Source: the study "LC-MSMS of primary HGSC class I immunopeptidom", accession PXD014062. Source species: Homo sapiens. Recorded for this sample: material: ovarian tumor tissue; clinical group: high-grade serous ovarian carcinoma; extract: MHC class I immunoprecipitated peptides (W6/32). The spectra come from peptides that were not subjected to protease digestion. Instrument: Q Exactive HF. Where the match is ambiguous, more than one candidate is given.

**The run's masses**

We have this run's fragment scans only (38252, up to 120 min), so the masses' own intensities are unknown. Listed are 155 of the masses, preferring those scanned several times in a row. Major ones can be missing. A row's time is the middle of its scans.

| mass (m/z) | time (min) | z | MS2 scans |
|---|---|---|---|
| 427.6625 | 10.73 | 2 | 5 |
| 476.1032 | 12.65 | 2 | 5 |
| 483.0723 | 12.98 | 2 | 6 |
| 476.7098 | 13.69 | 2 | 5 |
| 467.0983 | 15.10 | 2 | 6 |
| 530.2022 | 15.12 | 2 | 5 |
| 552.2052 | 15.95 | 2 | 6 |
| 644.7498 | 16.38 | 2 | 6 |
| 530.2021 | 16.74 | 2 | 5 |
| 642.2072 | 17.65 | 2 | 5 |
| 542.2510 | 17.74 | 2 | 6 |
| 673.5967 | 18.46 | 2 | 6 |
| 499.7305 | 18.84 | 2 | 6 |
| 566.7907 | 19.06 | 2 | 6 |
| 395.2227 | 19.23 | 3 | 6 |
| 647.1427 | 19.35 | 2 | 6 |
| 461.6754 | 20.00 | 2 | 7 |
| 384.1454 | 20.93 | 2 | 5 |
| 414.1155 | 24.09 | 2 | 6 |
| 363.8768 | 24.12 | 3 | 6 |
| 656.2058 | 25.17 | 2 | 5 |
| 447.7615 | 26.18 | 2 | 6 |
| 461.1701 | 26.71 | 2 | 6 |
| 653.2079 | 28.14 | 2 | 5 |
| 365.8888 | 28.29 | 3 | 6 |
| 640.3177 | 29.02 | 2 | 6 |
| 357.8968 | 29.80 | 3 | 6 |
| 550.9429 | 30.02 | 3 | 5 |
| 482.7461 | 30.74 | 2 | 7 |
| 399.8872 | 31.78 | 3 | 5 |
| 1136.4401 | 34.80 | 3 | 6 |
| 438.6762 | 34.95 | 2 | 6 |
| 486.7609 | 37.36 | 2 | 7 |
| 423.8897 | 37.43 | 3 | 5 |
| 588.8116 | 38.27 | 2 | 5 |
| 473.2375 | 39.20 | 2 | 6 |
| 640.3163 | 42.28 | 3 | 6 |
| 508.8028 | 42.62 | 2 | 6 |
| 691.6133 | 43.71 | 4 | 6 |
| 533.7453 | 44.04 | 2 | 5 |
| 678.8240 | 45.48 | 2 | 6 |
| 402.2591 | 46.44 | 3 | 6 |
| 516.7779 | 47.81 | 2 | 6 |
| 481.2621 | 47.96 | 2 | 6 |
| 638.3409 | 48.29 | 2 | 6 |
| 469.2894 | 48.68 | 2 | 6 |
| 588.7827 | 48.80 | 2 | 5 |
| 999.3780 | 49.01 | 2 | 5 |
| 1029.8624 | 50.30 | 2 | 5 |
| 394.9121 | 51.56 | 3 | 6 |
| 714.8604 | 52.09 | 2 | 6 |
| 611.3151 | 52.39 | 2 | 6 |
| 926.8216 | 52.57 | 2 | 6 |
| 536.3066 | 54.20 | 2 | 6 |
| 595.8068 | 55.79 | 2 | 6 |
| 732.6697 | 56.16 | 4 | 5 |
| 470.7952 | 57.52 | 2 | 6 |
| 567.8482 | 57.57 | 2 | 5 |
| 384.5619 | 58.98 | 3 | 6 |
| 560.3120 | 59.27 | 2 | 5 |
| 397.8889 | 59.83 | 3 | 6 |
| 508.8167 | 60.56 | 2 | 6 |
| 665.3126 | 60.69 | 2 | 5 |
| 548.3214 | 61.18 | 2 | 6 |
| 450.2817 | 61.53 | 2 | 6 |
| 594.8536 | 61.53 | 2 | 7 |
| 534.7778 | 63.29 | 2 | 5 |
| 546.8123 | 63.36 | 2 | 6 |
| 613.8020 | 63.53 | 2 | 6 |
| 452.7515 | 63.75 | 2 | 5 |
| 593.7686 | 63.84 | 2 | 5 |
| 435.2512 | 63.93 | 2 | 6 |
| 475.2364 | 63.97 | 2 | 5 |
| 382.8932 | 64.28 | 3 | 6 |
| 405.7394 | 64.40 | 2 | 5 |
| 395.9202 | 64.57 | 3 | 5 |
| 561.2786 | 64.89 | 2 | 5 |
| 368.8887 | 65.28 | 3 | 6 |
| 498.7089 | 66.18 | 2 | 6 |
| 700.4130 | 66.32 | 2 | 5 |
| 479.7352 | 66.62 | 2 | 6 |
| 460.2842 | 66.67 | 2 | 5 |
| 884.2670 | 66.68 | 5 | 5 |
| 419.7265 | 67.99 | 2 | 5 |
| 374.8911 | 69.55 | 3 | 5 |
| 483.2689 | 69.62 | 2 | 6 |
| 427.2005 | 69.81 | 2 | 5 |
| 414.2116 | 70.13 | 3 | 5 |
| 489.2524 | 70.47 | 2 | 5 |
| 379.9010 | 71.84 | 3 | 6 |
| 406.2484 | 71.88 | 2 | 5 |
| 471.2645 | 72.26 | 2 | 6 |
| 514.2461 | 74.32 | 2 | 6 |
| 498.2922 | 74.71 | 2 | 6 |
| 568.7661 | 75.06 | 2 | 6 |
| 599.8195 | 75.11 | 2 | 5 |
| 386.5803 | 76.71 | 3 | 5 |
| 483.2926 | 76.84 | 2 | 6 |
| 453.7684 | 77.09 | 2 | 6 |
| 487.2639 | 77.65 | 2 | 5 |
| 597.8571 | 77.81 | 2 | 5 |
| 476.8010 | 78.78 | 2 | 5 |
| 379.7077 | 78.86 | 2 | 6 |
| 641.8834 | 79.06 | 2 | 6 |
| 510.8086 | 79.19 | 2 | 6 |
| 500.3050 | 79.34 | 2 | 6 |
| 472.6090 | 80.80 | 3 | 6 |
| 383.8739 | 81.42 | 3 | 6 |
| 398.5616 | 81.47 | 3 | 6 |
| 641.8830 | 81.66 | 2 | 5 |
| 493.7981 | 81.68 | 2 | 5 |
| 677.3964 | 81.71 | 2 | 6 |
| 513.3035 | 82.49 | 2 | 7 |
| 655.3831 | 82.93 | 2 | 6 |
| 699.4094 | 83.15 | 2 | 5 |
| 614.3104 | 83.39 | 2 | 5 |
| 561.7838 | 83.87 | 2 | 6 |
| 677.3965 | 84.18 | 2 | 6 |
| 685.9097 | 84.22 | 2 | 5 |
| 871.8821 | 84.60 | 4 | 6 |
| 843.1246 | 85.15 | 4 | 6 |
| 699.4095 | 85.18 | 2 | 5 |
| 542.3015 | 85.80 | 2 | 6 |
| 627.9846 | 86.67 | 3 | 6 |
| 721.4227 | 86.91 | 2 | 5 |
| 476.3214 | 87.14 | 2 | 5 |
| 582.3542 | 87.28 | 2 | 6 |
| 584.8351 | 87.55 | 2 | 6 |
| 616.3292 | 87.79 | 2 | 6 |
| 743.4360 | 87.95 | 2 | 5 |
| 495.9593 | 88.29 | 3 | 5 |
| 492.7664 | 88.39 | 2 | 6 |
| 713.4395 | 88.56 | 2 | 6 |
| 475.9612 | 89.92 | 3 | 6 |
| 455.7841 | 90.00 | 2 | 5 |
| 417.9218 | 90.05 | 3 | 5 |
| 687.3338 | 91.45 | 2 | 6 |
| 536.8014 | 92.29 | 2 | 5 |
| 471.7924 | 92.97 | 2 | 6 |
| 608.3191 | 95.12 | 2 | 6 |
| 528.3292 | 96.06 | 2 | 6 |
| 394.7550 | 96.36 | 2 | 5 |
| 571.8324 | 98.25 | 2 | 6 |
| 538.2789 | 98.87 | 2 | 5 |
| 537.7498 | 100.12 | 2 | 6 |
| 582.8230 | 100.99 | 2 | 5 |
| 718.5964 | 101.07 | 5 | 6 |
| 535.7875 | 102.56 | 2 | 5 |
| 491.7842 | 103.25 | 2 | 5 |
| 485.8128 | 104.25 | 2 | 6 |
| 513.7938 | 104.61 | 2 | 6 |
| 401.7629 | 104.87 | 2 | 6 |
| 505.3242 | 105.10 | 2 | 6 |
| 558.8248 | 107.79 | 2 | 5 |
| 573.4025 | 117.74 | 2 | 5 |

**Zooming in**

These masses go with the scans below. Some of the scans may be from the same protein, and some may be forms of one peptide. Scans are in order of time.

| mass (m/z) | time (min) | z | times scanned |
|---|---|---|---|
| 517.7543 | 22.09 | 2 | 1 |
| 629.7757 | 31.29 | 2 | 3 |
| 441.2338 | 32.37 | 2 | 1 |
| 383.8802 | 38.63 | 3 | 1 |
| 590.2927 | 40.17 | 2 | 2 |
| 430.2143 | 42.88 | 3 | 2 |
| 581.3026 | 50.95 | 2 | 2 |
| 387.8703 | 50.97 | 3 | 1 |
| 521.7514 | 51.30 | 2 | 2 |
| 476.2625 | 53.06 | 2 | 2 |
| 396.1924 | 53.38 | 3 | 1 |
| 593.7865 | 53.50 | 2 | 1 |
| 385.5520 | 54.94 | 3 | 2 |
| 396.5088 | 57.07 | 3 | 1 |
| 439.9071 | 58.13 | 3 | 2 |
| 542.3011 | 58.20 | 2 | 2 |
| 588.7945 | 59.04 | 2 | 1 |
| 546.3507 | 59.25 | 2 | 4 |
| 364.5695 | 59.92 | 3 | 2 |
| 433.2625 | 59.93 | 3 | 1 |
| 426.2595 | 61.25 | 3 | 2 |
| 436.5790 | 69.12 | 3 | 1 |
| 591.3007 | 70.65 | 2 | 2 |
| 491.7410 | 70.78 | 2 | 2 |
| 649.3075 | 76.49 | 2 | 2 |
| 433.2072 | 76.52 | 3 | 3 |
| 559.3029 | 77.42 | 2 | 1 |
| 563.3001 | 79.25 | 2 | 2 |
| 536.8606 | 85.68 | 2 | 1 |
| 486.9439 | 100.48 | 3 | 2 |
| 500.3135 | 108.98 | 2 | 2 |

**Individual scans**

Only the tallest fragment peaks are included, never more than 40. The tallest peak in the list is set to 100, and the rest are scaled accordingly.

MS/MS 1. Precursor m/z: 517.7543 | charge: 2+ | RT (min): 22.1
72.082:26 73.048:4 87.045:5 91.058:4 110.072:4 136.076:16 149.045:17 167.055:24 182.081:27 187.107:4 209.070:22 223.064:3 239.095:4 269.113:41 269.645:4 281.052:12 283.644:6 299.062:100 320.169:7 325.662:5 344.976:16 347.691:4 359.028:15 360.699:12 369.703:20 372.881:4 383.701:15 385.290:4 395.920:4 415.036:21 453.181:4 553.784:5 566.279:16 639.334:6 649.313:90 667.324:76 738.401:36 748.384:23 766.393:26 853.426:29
Top hit: HRGSQTVSY (very likely)
Annotated peaks: 182.081: y1 +Y | 269.113: y2 +S | 566.279: b5 | 283.644: b5 2+ | 667.324: b6 +T | 766.393: b7 +V | 383.701: b7 2+ | 853.426: b8 +S | 649.313: b6-H2O | 748.384: b7-H2O | 639.334: a6 | 738.401: a7 | 187.107: int(VS) | 72.082: Imm-V | 110.072: Imm-H | 136.076: Imm-Y

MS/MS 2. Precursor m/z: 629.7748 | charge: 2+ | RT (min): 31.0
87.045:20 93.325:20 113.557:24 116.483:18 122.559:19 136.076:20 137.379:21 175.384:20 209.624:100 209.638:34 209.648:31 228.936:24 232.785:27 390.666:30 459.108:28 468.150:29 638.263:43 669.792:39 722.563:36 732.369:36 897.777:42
Top hit: unidentified

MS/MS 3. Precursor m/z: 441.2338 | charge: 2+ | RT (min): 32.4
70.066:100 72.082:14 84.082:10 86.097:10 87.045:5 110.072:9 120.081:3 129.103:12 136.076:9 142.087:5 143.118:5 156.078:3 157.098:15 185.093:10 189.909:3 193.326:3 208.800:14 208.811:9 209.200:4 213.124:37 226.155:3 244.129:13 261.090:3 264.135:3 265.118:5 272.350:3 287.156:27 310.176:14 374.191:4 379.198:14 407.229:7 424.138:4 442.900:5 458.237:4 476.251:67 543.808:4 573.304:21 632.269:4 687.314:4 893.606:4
Top hit: none found

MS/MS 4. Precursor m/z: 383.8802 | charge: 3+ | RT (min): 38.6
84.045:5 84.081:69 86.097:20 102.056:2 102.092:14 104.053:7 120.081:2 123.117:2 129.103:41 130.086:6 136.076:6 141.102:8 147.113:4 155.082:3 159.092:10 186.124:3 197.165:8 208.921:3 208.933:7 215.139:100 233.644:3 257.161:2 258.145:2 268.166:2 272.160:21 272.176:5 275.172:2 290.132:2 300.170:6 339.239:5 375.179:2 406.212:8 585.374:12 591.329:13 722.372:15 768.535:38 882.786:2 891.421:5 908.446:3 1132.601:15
Top hit: KIWMGKMQK (near certain)
Annotated peaks: 147.113: y1 +K | 275.172: y2 +Q | 406.212: y3 +M | 591.329: y5 +GK | 722.372: y6 +M | 908.446: y7 +W | 129.103: y1-H2O | 130.086: y1-NH3 | 257.161: y2-H2O | 258.145: y2-NH3 | 891.421: y7-NH3 | 84.045: Imm-Q-NH3 | 84.081: Imm-K-NH3 | 86.097: Imm-L/I | 104.053: Imm-M | 159.092: Imm-W

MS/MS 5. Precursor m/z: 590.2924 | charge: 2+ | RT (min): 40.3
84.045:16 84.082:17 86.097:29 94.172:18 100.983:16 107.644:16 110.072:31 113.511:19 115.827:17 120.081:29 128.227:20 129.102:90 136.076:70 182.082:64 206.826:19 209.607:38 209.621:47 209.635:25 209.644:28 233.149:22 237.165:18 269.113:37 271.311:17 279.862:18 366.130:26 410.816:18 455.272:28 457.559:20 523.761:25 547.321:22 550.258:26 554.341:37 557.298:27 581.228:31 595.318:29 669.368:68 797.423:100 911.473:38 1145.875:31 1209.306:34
Top hit: GRIQVDQNSY (near certain)
Annotated peaks: 182.082: y1 +Y | 269.113: y2 +S | 455.272: b4 | 554.341: b5 +V | 669.368: b6 +D | 797.423: b7 +Q | 911.473: b8 +N | 366.130: y3-NH3 | 84.045: Imm-Q-NH3 | 86.097: Imm-L/I | 136.076: Imm-Y

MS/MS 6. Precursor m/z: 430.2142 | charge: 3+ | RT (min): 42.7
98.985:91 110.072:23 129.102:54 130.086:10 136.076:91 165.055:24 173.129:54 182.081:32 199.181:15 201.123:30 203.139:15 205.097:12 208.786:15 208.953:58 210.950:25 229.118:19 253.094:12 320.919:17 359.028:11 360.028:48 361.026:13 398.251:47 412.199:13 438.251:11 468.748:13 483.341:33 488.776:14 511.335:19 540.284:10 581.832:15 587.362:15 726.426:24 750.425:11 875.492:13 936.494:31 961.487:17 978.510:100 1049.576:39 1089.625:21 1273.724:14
Top hit: ARIGITNHDEY (near certain)
Annotated peaks: 182.081: y1 +Y | 398.251: b4 | 511.335: b5 +I | 726.426: b7 +TN | 978.510: b9 +HD | 961.487: b9-NH3 | 483.341: a5 | 110.072: Imm-H | 136.076: Imm-Y

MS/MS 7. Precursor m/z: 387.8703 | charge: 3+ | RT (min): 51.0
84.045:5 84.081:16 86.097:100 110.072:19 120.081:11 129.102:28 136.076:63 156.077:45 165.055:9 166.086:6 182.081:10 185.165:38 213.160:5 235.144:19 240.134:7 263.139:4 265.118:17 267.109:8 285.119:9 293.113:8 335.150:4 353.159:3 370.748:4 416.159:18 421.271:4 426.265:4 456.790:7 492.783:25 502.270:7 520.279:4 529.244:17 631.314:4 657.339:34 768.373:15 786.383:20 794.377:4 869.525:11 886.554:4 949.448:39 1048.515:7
Top hit: IVYEKIMEH (near certain)
Annotated peaks: 156.077: y1 +H | 285.119: y2 +E | 416.159: y3 +M | 529.244: y4 +I | 657.339: y5 +K | 786.383: y6 +E | 949.448: y7 +Y | 1048.515: y8 +V | 213.160: b2 +IV | 267.109: y2-H2O | 768.373: y6-H2O | 185.165: a2 | 235.144: int(VY-CO) | 263.139: int(VY) | 265.118: int(YE-CO) | 293.113: int(YE) | 502.270: int(EKIM) | 520.279: int(VYEK) | 84.045: Imm-E-H2O | 84.081: Imm-K-NH3 | 86.097: Imm-L/I | 110.072: Imm-H | 136.076: Imm-Y

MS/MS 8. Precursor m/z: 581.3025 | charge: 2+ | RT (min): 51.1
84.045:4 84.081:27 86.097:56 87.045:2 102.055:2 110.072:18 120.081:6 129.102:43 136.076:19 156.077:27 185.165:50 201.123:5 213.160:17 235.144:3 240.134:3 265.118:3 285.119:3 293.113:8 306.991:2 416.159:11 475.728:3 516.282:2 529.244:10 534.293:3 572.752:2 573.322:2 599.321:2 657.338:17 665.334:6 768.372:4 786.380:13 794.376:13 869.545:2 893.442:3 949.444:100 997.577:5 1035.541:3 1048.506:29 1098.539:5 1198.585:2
The same neutral mass as scan 7, at another charge and at about the same time. The peaks in common include that scan's y1, y2, y3, y4, y5, y6, y7 and y8.
Top hit: IVYEKIMEH (near certain)
Annotated peaks: 156.077: y1 +H | 285.119: y2 +E | 416.159: y3 +M | 529.244: y4 +I | 657.338: y5 +K | 786.380: y6 +E | 949.444: y7 +Y | 1048.506: y8 +V | 213.160: b2 +IV | 768.372: y6-H2O | 185.165: a2 | 265.118: int(YE-CO) | 293.113: int(YE) | 534.293: int(YEKI) | 84.045: Imm-E-H2O | 84.081: Imm-K-NH3 | 86.097: Imm-L/I | 102.055: Imm-E | 110.072: Imm-H | 136.076: Imm-Y

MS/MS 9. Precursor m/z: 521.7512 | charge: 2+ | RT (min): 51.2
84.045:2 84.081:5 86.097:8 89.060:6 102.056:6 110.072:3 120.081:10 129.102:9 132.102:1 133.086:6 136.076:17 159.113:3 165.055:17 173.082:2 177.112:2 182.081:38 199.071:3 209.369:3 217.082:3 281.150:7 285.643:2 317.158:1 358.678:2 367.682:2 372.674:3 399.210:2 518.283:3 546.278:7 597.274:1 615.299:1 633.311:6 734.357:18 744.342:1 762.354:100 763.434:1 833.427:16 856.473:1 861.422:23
Top hit: GRGQFSEVY (near certain)
Annotated peaks: 182.081: y1 +Y | 281.150: y2 +V | 399.210: b4 | 546.278: b5 +F | 633.311: b6 +S | 317.158: b6 2+ | 762.354: b7 +E | 861.422: b8 +V | 615.299: b6-H2O | 744.342: b7-H2O | 372.674: b7-H2O 2+ | 518.283: a5 | 734.357: a7 | 833.427: a8 | 199.071: int(SE-H2O) | 217.082: int(SE) | 84.045: Imm-E-H2O | 102.056: Imm-E | 120.081: Imm-F | 136.076: Imm-Y

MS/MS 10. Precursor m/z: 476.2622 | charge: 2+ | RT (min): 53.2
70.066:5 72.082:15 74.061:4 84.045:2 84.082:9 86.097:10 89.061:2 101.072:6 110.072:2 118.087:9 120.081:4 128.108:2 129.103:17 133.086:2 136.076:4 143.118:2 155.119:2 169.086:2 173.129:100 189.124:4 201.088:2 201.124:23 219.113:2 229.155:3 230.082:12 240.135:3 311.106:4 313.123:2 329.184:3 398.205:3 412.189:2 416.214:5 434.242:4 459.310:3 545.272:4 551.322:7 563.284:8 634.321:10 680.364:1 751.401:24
Top hit: TVAEKSFAV (near certain)
Annotated peaks: 118.087: y1 +V | 189.124: y2 +A | 551.322: y5 +KSF | 680.364: y6 +E | 751.401: y7 +A | 201.124: b2 +TV | 74.061: a1 | 173.129: a2 | 201.088: int(AE) | 219.113: int(FA) | 329.184: int(AEK) | 416.214: int(AEKS) | 434.242: int(KSFA) | 72.082: Imm-V | 84.045: Imm-E-H2O | 84.082: Imm-K-NH3 | 120.081: Imm-F

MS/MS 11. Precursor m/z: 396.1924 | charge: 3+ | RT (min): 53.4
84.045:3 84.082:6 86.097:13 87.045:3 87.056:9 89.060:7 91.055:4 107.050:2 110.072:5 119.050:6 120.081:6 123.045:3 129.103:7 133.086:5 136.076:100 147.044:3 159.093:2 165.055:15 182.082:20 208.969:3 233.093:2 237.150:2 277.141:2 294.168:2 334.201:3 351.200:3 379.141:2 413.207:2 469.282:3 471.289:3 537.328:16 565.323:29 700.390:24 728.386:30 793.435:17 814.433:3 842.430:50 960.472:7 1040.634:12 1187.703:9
Top hit: HRTGLYNYY (near certain)
Annotated peaks: 182.082: y1 +Y | 294.168: b2 +HR | 565.323: b5 +TGL | 728.386: b6 +Y | 842.430: b7 +N | 277.141: b2-NH3 | 413.207: b7-NH3 2+ | 537.328: a5 | 700.390: a6 | 814.433: a7 | 86.097: Imm-L/I | 87.056: Imm-N | 110.072: Imm-H | 136.076: Imm-Y

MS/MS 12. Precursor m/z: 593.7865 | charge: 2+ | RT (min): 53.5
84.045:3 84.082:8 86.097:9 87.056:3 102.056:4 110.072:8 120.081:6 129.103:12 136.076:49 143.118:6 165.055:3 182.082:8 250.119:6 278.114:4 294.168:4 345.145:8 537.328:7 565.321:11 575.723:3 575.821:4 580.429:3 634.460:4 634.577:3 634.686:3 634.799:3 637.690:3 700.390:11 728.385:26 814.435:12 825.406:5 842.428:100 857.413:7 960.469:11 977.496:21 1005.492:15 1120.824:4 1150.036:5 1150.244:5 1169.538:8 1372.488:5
The same neutral mass as scan 11, at another charge and at about the same time. The peaks in common include that scan's b2, b5, b6, b7 and y1.
Top hit: HRTGLYNYY (near certain)
Annotated peaks: 182.082: y1 +Y | 345.145: y2 +Y | 294.168: b2 +HR | 565.321: b5 +TGL | 728.385: b6 +Y | 842.428: b7 +N | 1005.492: b8 +Y | 825.406: b7-NH3 | 537.328: a5 | 700.390: a6 | 814.435: a7 | 977.496: a8 | 250.119: int(YN-CO) | 278.114: int(YN) | 86.097: Imm-L/I | 87.056: Imm-N | 110.072: Imm-H | 136.076: Imm-Y

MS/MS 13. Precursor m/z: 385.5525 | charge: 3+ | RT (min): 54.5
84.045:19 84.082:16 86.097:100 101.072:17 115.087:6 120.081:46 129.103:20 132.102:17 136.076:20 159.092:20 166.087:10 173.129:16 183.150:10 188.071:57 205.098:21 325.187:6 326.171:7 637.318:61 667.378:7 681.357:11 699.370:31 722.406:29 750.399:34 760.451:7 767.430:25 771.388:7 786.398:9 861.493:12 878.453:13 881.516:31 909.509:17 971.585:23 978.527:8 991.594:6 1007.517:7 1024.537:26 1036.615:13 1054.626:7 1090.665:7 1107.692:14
Top hit: NRHKYPLNL (very likely)
Annotated peaks: 132.102: y1 +L | 699.370: b5 | 909.509: b7 +PL | 681.357: b5-H2O | 881.516: a7 | 325.187: int(PLN) | 84.082: Imm-K-NH3 | 86.097: Imm-L/I | 136.076: Imm-Y

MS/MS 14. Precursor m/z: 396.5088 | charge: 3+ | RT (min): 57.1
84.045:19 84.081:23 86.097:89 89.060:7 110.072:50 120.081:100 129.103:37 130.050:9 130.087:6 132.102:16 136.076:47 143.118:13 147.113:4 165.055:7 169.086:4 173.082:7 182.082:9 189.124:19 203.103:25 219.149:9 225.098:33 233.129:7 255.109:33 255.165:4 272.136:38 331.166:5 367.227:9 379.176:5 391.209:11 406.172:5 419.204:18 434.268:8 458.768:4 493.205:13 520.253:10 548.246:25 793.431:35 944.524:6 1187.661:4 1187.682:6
Top hit: DRFEFSHSY (near certain)
Annotated peaks: 182.082: y1 +Y | 406.172: y3 +HS | 493.205: y4 +S | 272.136: b2 +DR | 419.204: b3 +F | 548.246: b4 +E | 255.109: b2-NH3 | 391.209: a3 | 520.253: a4 | 225.098: int(SH) | 84.045: Imm-E-H2O | 110.072: Imm-H | 120.081: Imm-F | 136.076: Imm-Y

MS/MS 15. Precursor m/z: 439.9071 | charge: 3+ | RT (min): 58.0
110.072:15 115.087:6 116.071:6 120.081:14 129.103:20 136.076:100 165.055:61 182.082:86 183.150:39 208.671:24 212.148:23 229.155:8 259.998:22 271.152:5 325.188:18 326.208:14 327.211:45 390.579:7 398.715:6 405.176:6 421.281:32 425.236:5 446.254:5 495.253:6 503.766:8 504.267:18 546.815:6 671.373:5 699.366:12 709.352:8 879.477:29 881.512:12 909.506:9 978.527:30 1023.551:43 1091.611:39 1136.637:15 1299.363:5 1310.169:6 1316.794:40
Top hit: NRHKYPLNLY (near certain)
Annotated peaks: 182.082: y1 +Y | 271.152: b2 +NR | 699.366: b5 +HKY | 398.715: b6 2+ +P | 909.506: b7 +L | 1023.551: b8 +N | 1136.637: b9 +L | 446.254: b7-H2O 2+ | 503.766: b8-NH3 2+ | 671.373: a5 | 881.512: a7 | 325.188: int(PLN) | 110.072: Imm-H | 136.076: Imm-Y

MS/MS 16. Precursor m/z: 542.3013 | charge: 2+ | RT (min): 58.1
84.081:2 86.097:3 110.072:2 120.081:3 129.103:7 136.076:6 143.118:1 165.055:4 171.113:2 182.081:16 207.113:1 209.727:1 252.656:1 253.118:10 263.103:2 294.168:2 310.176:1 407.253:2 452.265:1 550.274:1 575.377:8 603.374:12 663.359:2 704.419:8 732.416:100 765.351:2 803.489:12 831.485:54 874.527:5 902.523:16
Top hit: HRLPVEVAY (near certain)
Annotated peaks: 182.081: y1 +Y | 253.118: y2 +A | 294.168: b2 +HR | 407.253: b3 +L | 252.656: b4 2+ +P | 603.374: b5 +V | 732.416: b6 +E | 831.485: b7 +V | 902.523: b8 +A | 575.377: a5 | 704.419: a6 | 803.489: a7 | 874.527: a8 | 143.118: int(VA-CO) | 171.113: int(VA) | 86.097: Imm-L/I | 110.072: Imm-H | 136.076: Imm-Y

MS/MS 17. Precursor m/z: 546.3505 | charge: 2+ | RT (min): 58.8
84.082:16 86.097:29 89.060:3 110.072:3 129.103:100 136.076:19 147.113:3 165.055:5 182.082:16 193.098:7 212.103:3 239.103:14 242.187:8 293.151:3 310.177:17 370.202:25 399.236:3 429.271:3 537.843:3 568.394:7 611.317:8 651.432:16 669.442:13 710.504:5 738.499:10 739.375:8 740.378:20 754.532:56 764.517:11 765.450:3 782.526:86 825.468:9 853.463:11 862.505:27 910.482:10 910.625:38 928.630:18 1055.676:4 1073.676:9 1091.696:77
Top hit: KRGILTLKY (near certain)
Annotated peaks: 182.082: y1 +Y | 310.177: y2 +K | 568.394: b5 | 669.442: b6 +T | 782.526: b7 +L | 910.625: b8 +K | 293.151: y2-NH3 | 651.432: b6-H2O | 764.517: b7-H2O | 754.532: a7 | 537.843: precursor-NH3 2+ | 1091.696: precursor | 84.082: Imm-K-NH3 | 86.097: Imm-L/I | 136.076: Imm-Y

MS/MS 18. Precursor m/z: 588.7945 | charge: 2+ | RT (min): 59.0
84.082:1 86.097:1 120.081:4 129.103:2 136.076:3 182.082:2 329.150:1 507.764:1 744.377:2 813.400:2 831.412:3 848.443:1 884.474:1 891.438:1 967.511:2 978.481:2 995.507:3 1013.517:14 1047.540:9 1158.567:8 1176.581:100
Top hit: ERYRGVSFY (near certain)
Annotated peaks: 182.082: y1 +Y | 329.150: y2 +F | 891.438: y7 | 1047.540: y8 +R | 848.443: b7 | 995.507: b8 +F | 744.377: b6-NH3 | 831.412: b7-NH3 | 978.481: b8-NH3 | 967.511: a8 | 1176.581: precursor | 120.081: Imm-F | 136.076: Imm-Y

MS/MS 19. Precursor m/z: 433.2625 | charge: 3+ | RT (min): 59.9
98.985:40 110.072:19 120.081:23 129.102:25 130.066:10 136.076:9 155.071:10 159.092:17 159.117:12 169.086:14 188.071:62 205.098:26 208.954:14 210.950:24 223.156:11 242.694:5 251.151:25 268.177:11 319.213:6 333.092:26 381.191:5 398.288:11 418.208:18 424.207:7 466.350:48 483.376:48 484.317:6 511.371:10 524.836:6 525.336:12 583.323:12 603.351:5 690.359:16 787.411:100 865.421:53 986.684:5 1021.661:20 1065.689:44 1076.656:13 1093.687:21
Top hit: KRLIPERTVW (very likely)
Annotated peaks: 205.098: y1 +W | 690.359: y5 | 787.411: y6 +P | 398.288: b3 +KRL | 511.371: b4 +I | 1093.687: b9 | 268.177: b2-NH3 | 1076.656: b9-NH3 | 483.376: a4 | 1065.689: a9 | 583.323: int(PERTV) | 159.092: Imm-W

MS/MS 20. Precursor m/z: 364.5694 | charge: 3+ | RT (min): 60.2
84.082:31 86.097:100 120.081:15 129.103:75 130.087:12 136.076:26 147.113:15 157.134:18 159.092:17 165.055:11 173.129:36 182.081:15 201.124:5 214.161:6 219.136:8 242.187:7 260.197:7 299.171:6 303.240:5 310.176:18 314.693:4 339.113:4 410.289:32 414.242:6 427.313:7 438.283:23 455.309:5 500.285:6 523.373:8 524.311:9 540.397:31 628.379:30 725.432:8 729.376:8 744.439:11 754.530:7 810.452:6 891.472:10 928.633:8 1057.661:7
Top hit: KRGILTLKY (near certain)
Annotated peaks: 182.081: y1 +Y | 310.176: y2 +K | 524.311: y4 +TL | 455.309: b4 | 438.283: b4-NH3 | 427.313: a4 | 84.082: Imm-K-NH3 | 86.097: Imm-L/I | 136.076: Imm-Y

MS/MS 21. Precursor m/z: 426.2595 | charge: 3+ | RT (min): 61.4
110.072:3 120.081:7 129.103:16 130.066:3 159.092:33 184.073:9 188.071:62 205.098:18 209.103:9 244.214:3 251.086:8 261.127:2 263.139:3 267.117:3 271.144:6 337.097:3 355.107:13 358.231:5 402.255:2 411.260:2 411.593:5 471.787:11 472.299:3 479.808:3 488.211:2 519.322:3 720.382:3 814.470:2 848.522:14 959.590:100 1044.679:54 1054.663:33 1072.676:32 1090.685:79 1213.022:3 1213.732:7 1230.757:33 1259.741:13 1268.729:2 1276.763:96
Top hit: KRRYNIKLW (very likely)
Annotated peaks: 205.098: y1 +W | 959.590: b7 | 1072.676: b8 +L | 814.470: b6-NH3 | 471.787: b7-NH3 2+ | 1054.663: b8-H2O | 1044.679: a8 | 1276.763: precursor | 159.092: Imm-W

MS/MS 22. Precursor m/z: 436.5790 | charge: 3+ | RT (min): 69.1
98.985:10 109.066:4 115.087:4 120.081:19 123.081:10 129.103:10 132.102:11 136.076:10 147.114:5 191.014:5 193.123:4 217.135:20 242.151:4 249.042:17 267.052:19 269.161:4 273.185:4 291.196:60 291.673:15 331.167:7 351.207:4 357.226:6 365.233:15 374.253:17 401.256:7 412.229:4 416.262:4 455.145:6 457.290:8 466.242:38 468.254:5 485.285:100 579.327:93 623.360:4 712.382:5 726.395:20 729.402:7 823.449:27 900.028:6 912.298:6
Top hit: SRLQPFLQRY (near certain)
Annotated peaks: 466.242: y3 +QRY | 579.327: y4 +L | 726.395: y5 +F | 823.449: y6 +P | 412.229: y6 2+ | 357.226: b3 +SRL | 485.285: b4 +Q | 291.673: b5 2+ +P | 729.402: b6 +F | 468.254: b4-NH3 | 712.382: b6-NH3 | 457.290: a4 | 242.151: int(LQ) | 120.081: Imm-F | 136.076: Imm-Y

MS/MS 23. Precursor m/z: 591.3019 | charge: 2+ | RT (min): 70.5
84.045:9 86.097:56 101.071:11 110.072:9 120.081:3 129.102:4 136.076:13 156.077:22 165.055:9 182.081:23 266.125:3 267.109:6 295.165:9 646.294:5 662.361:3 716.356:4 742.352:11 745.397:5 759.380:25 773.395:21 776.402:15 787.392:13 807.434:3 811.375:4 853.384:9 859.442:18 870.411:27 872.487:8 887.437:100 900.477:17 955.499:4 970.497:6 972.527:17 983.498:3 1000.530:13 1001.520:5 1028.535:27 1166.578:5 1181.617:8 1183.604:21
Top hit: NPYRDLQIY (near certain)
Annotated peaks: 182.081: y1 +Y | 295.165: y2 +I | 807.434: y6 | 970.497: y7 +Y | 646.294: b5 | 759.380: b6 +L | 887.437: b7 +Q | 1000.530: b8 +I | 742.352: b6-NH3 | 870.411: b7-NH3 | 983.498: b8-NH3 | 859.442: a7 | 972.527: a8 | 773.395: int(PYRDLQ) | 84.045: Imm-Q-NH3 | 86.097: Imm-L/I | 101.071: Imm-Q | 136.076: Imm-Y

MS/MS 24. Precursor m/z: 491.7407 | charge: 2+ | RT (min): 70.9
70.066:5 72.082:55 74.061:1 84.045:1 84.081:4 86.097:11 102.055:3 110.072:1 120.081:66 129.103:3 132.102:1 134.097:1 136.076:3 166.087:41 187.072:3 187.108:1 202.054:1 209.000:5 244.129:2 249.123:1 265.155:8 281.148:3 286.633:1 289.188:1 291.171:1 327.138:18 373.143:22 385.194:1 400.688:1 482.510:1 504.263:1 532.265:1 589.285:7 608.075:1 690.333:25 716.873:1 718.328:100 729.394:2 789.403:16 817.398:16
Top hit: GRGNFGEVF (near certain)
Annotated peaks: 166.087: y1 +F | 265.155: y2 +V | 385.194: b4 | 532.265: b5 +F | 589.285: b6 +G | 718.328: b7 +E | 817.398: b8 +V | 286.633: b6-NH3 2+ | 400.688: b8-NH3 2+ | 690.333: a7 | 789.403: a8 | 187.072: int(GE) | 72.082: Imm-V | 84.045: Imm-E-H2O | 102.055: Imm-E | 120.081: Imm-F

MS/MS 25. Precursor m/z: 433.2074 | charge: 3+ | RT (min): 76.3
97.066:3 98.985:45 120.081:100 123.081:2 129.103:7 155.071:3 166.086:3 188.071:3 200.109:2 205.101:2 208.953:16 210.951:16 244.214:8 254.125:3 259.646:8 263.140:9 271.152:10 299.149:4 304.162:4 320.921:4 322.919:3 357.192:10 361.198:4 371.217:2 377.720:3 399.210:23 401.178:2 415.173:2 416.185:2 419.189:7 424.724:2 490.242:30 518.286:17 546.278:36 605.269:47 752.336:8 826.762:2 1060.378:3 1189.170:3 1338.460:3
Top hit: NRQFFDERW (near certain)
Annotated peaks: 361.198: y2 +RW | 490.242: y3 +E | 605.269: y4 +D | 752.336: y5 +F | 271.152: b2 +NR | 399.210: b3 +Q | 200.109: b3 2+ | 546.278: b4 +F | 254.125: b2-NH3 | 371.217: a3 | 518.286: a4 | 401.178: int(DER) | 120.081: Imm-F

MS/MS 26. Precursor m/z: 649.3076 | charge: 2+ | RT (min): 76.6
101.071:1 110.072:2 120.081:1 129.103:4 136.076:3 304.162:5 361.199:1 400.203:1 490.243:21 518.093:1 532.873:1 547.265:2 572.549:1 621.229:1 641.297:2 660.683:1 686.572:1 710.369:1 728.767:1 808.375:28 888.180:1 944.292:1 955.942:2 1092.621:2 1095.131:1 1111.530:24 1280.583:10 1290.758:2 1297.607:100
Top hit: NRQFFDERW (very likely)
Annotated peaks: 361.199: y2 +RW | 490.243: y3 +E | 808.375: b6 | 547.265: b8 2+ +ER | 1297.607: precursor | 101.071: Imm-Q | 120.081: Imm-F

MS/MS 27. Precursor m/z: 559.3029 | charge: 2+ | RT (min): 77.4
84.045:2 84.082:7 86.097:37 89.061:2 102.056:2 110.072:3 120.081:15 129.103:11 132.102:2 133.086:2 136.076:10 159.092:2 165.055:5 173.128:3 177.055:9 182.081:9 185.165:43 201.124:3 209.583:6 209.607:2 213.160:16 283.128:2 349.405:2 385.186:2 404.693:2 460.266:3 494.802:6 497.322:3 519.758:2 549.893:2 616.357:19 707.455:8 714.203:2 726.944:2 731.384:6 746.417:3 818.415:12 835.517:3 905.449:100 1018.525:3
Top hit: VLSSDGVWRV (near certain)
Annotated peaks: 460.266: y3 +WRV | 616.357: y5 +GV | 731.384: y6 +D | 818.415: y7 +S | 905.449: y8 +S | 1018.525: y9 +L | 213.160: b2 +VL | 185.165: a2 | 173.128: int(LS-CO) | 201.124: int(LS) | 86.097: Imm-L/I | 159.092: Imm-W

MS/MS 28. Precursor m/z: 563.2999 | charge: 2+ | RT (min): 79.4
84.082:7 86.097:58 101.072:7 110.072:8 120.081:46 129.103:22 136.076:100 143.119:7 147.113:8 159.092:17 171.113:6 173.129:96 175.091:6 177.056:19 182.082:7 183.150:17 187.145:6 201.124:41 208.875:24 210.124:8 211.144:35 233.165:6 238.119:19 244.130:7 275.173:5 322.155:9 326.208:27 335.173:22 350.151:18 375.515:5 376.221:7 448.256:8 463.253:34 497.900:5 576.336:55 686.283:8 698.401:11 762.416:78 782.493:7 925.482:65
Top hit: SLYWLSTQK (near certain)
Annotated peaks: 147.113: y1 +K | 275.173: y2 +Q | 376.221: y3 +T | 463.253: y4 +S | 576.336: y5 +L | 762.416: y6 +W | 925.482: y7 +Y | 201.124: b2 +SL | 129.103: y1-H2O | 173.129: a2 | 322.155: int(YW-CO) | 350.151: int(YW) | 84.082: Imm-K-NH3 | 86.097: Imm-L/I | 101.072: Imm-Q | 136.076: Imm-Y | 159.092: Imm-W

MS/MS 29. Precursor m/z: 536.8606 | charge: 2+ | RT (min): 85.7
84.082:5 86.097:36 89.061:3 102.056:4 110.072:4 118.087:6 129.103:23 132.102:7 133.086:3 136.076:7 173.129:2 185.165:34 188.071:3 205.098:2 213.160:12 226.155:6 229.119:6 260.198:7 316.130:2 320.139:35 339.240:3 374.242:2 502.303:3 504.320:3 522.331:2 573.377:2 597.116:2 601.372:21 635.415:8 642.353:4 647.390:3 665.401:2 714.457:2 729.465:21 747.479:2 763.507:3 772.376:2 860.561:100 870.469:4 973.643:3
Top hit: VLPKLYVKL (near certain)
Annotated peaks: 132.102: y1 +L | 260.198: y2 +K | 522.331: y4 +YV | 635.415: y5 +L | 763.507: y6 +K | 860.561: y7 +P | 973.643: y8 +L | 213.160: b2 +VL | 714.457: b6 | 504.320: y4-H2O | 185.165: a2 | 226.155: int(PK) | 339.240: int(LPK) | 502.303: int(PKLY) | 601.372: int(PKLYV) | 729.465: int(PKLYVK) | 84.082: Imm-K-NH3 | 86.097: Imm-L/I | 136.076: Imm-Y

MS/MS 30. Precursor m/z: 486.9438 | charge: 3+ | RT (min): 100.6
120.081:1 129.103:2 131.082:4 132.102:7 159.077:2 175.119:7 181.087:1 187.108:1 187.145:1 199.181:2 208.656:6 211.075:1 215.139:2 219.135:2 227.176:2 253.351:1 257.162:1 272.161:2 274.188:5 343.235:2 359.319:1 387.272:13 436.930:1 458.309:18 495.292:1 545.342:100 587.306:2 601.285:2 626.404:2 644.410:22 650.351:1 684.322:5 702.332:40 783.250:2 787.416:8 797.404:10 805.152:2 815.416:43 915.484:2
Top hit: KTIEDDLVSALVR (near certain)
Annotated peaks: 175.119: y1 +R | 274.188: y2 +V | 387.272: y3 +L | 458.309: y4 +A | 545.342: y5 +S | 644.410: y6 +V | 343.235: b3 +KTI | 587.306: b5 +ED | 702.332: b6 +D | 815.416: b7 +L | 257.162: y2-NH3 | 626.404: y6-H2O | 684.322: b6-H2O | 797.404: b7-H2O | 787.416: a7 | 131.082: int(SA-CO) | 159.077: int(SA) | 187.108: int(VS) | 187.145: int(TI-CO) | 215.139: int(TI) | 272.161: int(SAL)

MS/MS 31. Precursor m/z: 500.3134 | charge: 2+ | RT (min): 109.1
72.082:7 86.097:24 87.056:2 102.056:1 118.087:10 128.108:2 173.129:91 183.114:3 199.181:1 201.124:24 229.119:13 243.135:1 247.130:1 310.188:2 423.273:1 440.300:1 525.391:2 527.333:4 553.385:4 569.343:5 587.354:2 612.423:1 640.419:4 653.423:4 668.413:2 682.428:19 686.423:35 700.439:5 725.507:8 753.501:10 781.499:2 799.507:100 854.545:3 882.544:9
Top hit: SIIGRLLEV (near certain)
Annotated peaks: 118.087: y1 +V | 247.130: y2 +E | 686.423: y6 | 799.507: y7 +I | 201.124: b2 +SI | 527.333: b5 +IGR | 640.419: b6 +L | 753.501: b7 +L | 882.544: b8 +E | 229.119: y2-H2O | 668.413: y6-H2O | 781.499: y7-H2O | 183.114: b2-H2O | 173.129: a2 | 612.423: a6 | 725.507: a7 | 854.545: a8 | 243.135: int(LE) | 440.300: int(IIGR) | 72.082: Imm-V | 86.097: Imm-L/I | 102.056: Imm-E

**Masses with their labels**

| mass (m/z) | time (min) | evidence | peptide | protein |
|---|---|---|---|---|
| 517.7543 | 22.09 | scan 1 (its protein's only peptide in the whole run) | HRGSQTVSY | FCGBP (rests on one peptide) |
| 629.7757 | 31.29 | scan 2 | unknown | - |
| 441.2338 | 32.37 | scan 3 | unknown | - |
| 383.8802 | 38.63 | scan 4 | KIWMGKMQK | SERPINH1 |
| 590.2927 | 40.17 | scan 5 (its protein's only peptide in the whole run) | GRIQVDQNSY | SCIN (rests on one peptide) |
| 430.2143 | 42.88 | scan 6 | ARIGITNHDEY | TLN1 |
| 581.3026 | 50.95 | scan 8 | IVYEKIMEH | SNRNP200 |
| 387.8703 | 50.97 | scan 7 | IVYEKIMEH | SNRNP200 |
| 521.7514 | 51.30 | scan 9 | GRGQFSEVY | NEK6 (or a close relative) |
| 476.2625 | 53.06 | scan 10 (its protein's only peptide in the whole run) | TVAEKSFAV | IPO4 (rests on one peptide) |
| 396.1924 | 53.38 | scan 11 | HRTGLYNYY | SERPINH1 |
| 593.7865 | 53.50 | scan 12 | HRTGLYNYY | SERPINH1 |
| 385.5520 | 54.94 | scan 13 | NRHKYPLNL | TMBIM4 |
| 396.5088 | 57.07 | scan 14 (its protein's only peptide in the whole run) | DRFEFSHSY | GLCE (rests on one peptide) |
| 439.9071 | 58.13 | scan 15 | NRHKYPLNLY | TMBIM4 |
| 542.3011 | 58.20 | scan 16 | HRLPVEVAY | PLEC |
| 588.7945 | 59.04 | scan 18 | ERYRGVSFY | MYO1C |
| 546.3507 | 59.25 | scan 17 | KRGILTLKY | ACTB (or a close relative) |
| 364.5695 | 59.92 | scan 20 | KRGILTLKY | ACTB (or a close relative) |
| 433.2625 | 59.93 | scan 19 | KRLIPERTVW | NEK6 (or a close relative) |
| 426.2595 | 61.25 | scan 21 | KRRYNIKLW | PPP1CA (or a close relative) |
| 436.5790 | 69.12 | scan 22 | SRLQPFLQRY | BAG6 |
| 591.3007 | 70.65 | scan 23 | NPYRDLQIY | MYO1C |
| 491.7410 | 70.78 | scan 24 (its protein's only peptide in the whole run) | GRGNFGEVF | FES (rests on one peptide) |
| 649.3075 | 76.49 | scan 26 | NRQFFDERW | DYNC1I2 |
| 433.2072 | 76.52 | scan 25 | NRQFFDERW | DYNC1I2 |
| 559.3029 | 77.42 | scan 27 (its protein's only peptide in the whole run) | VLSSDGVWRV | MSTO1 (rests on one peptide) |
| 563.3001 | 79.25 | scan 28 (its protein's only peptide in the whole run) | SLYWLSTQK | TAF1B (rests on one peptide) |
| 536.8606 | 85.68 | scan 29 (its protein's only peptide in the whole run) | VLPKLYVKL | RPS26 (or a close relative) (rests on one peptide) |
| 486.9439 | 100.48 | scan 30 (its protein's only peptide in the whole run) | KTIEDDLVSALVR | PUS1 (rests on one peptide) |
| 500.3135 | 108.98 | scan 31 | SIIGRLLEV | PPP1CA |

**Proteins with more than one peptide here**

- Scans 4, 11 and 12: 2 peptides of Serpin H1 (SERPINH1, P50454). These scans cover residues 238-246 and 291-299 of its 418 residues.
- Scans 9 and 19: 2 peptides of Serine/threonine-protein kinase Nek6 (NEK6, Q9HC98). These scans cover residues 52-60 and 141-150 of its 313 residues. Each could also come from a close relative.
- Scans 13 and 15: 2 peptides of Protein lifeguard 4 (TMBIM4, Q9HC24). These scans cover residues 90-99 of its 238 residues.
- Scans 18 and 23: 2 peptides of Unconventional myosin-Ic (MYO1C, O00159). These scans cover residues 88-96 and 102-110 of its 1063 residues.
- Scans 21 and 31: 2 peptides of Serine/threonine-protein phosphatase PP1-alpha catalytic subunit (PPP1CA, P62136). These scans cover residues 11-19 and 141-149 of its 330 residues. 1 of the peptides could also come from a close relative.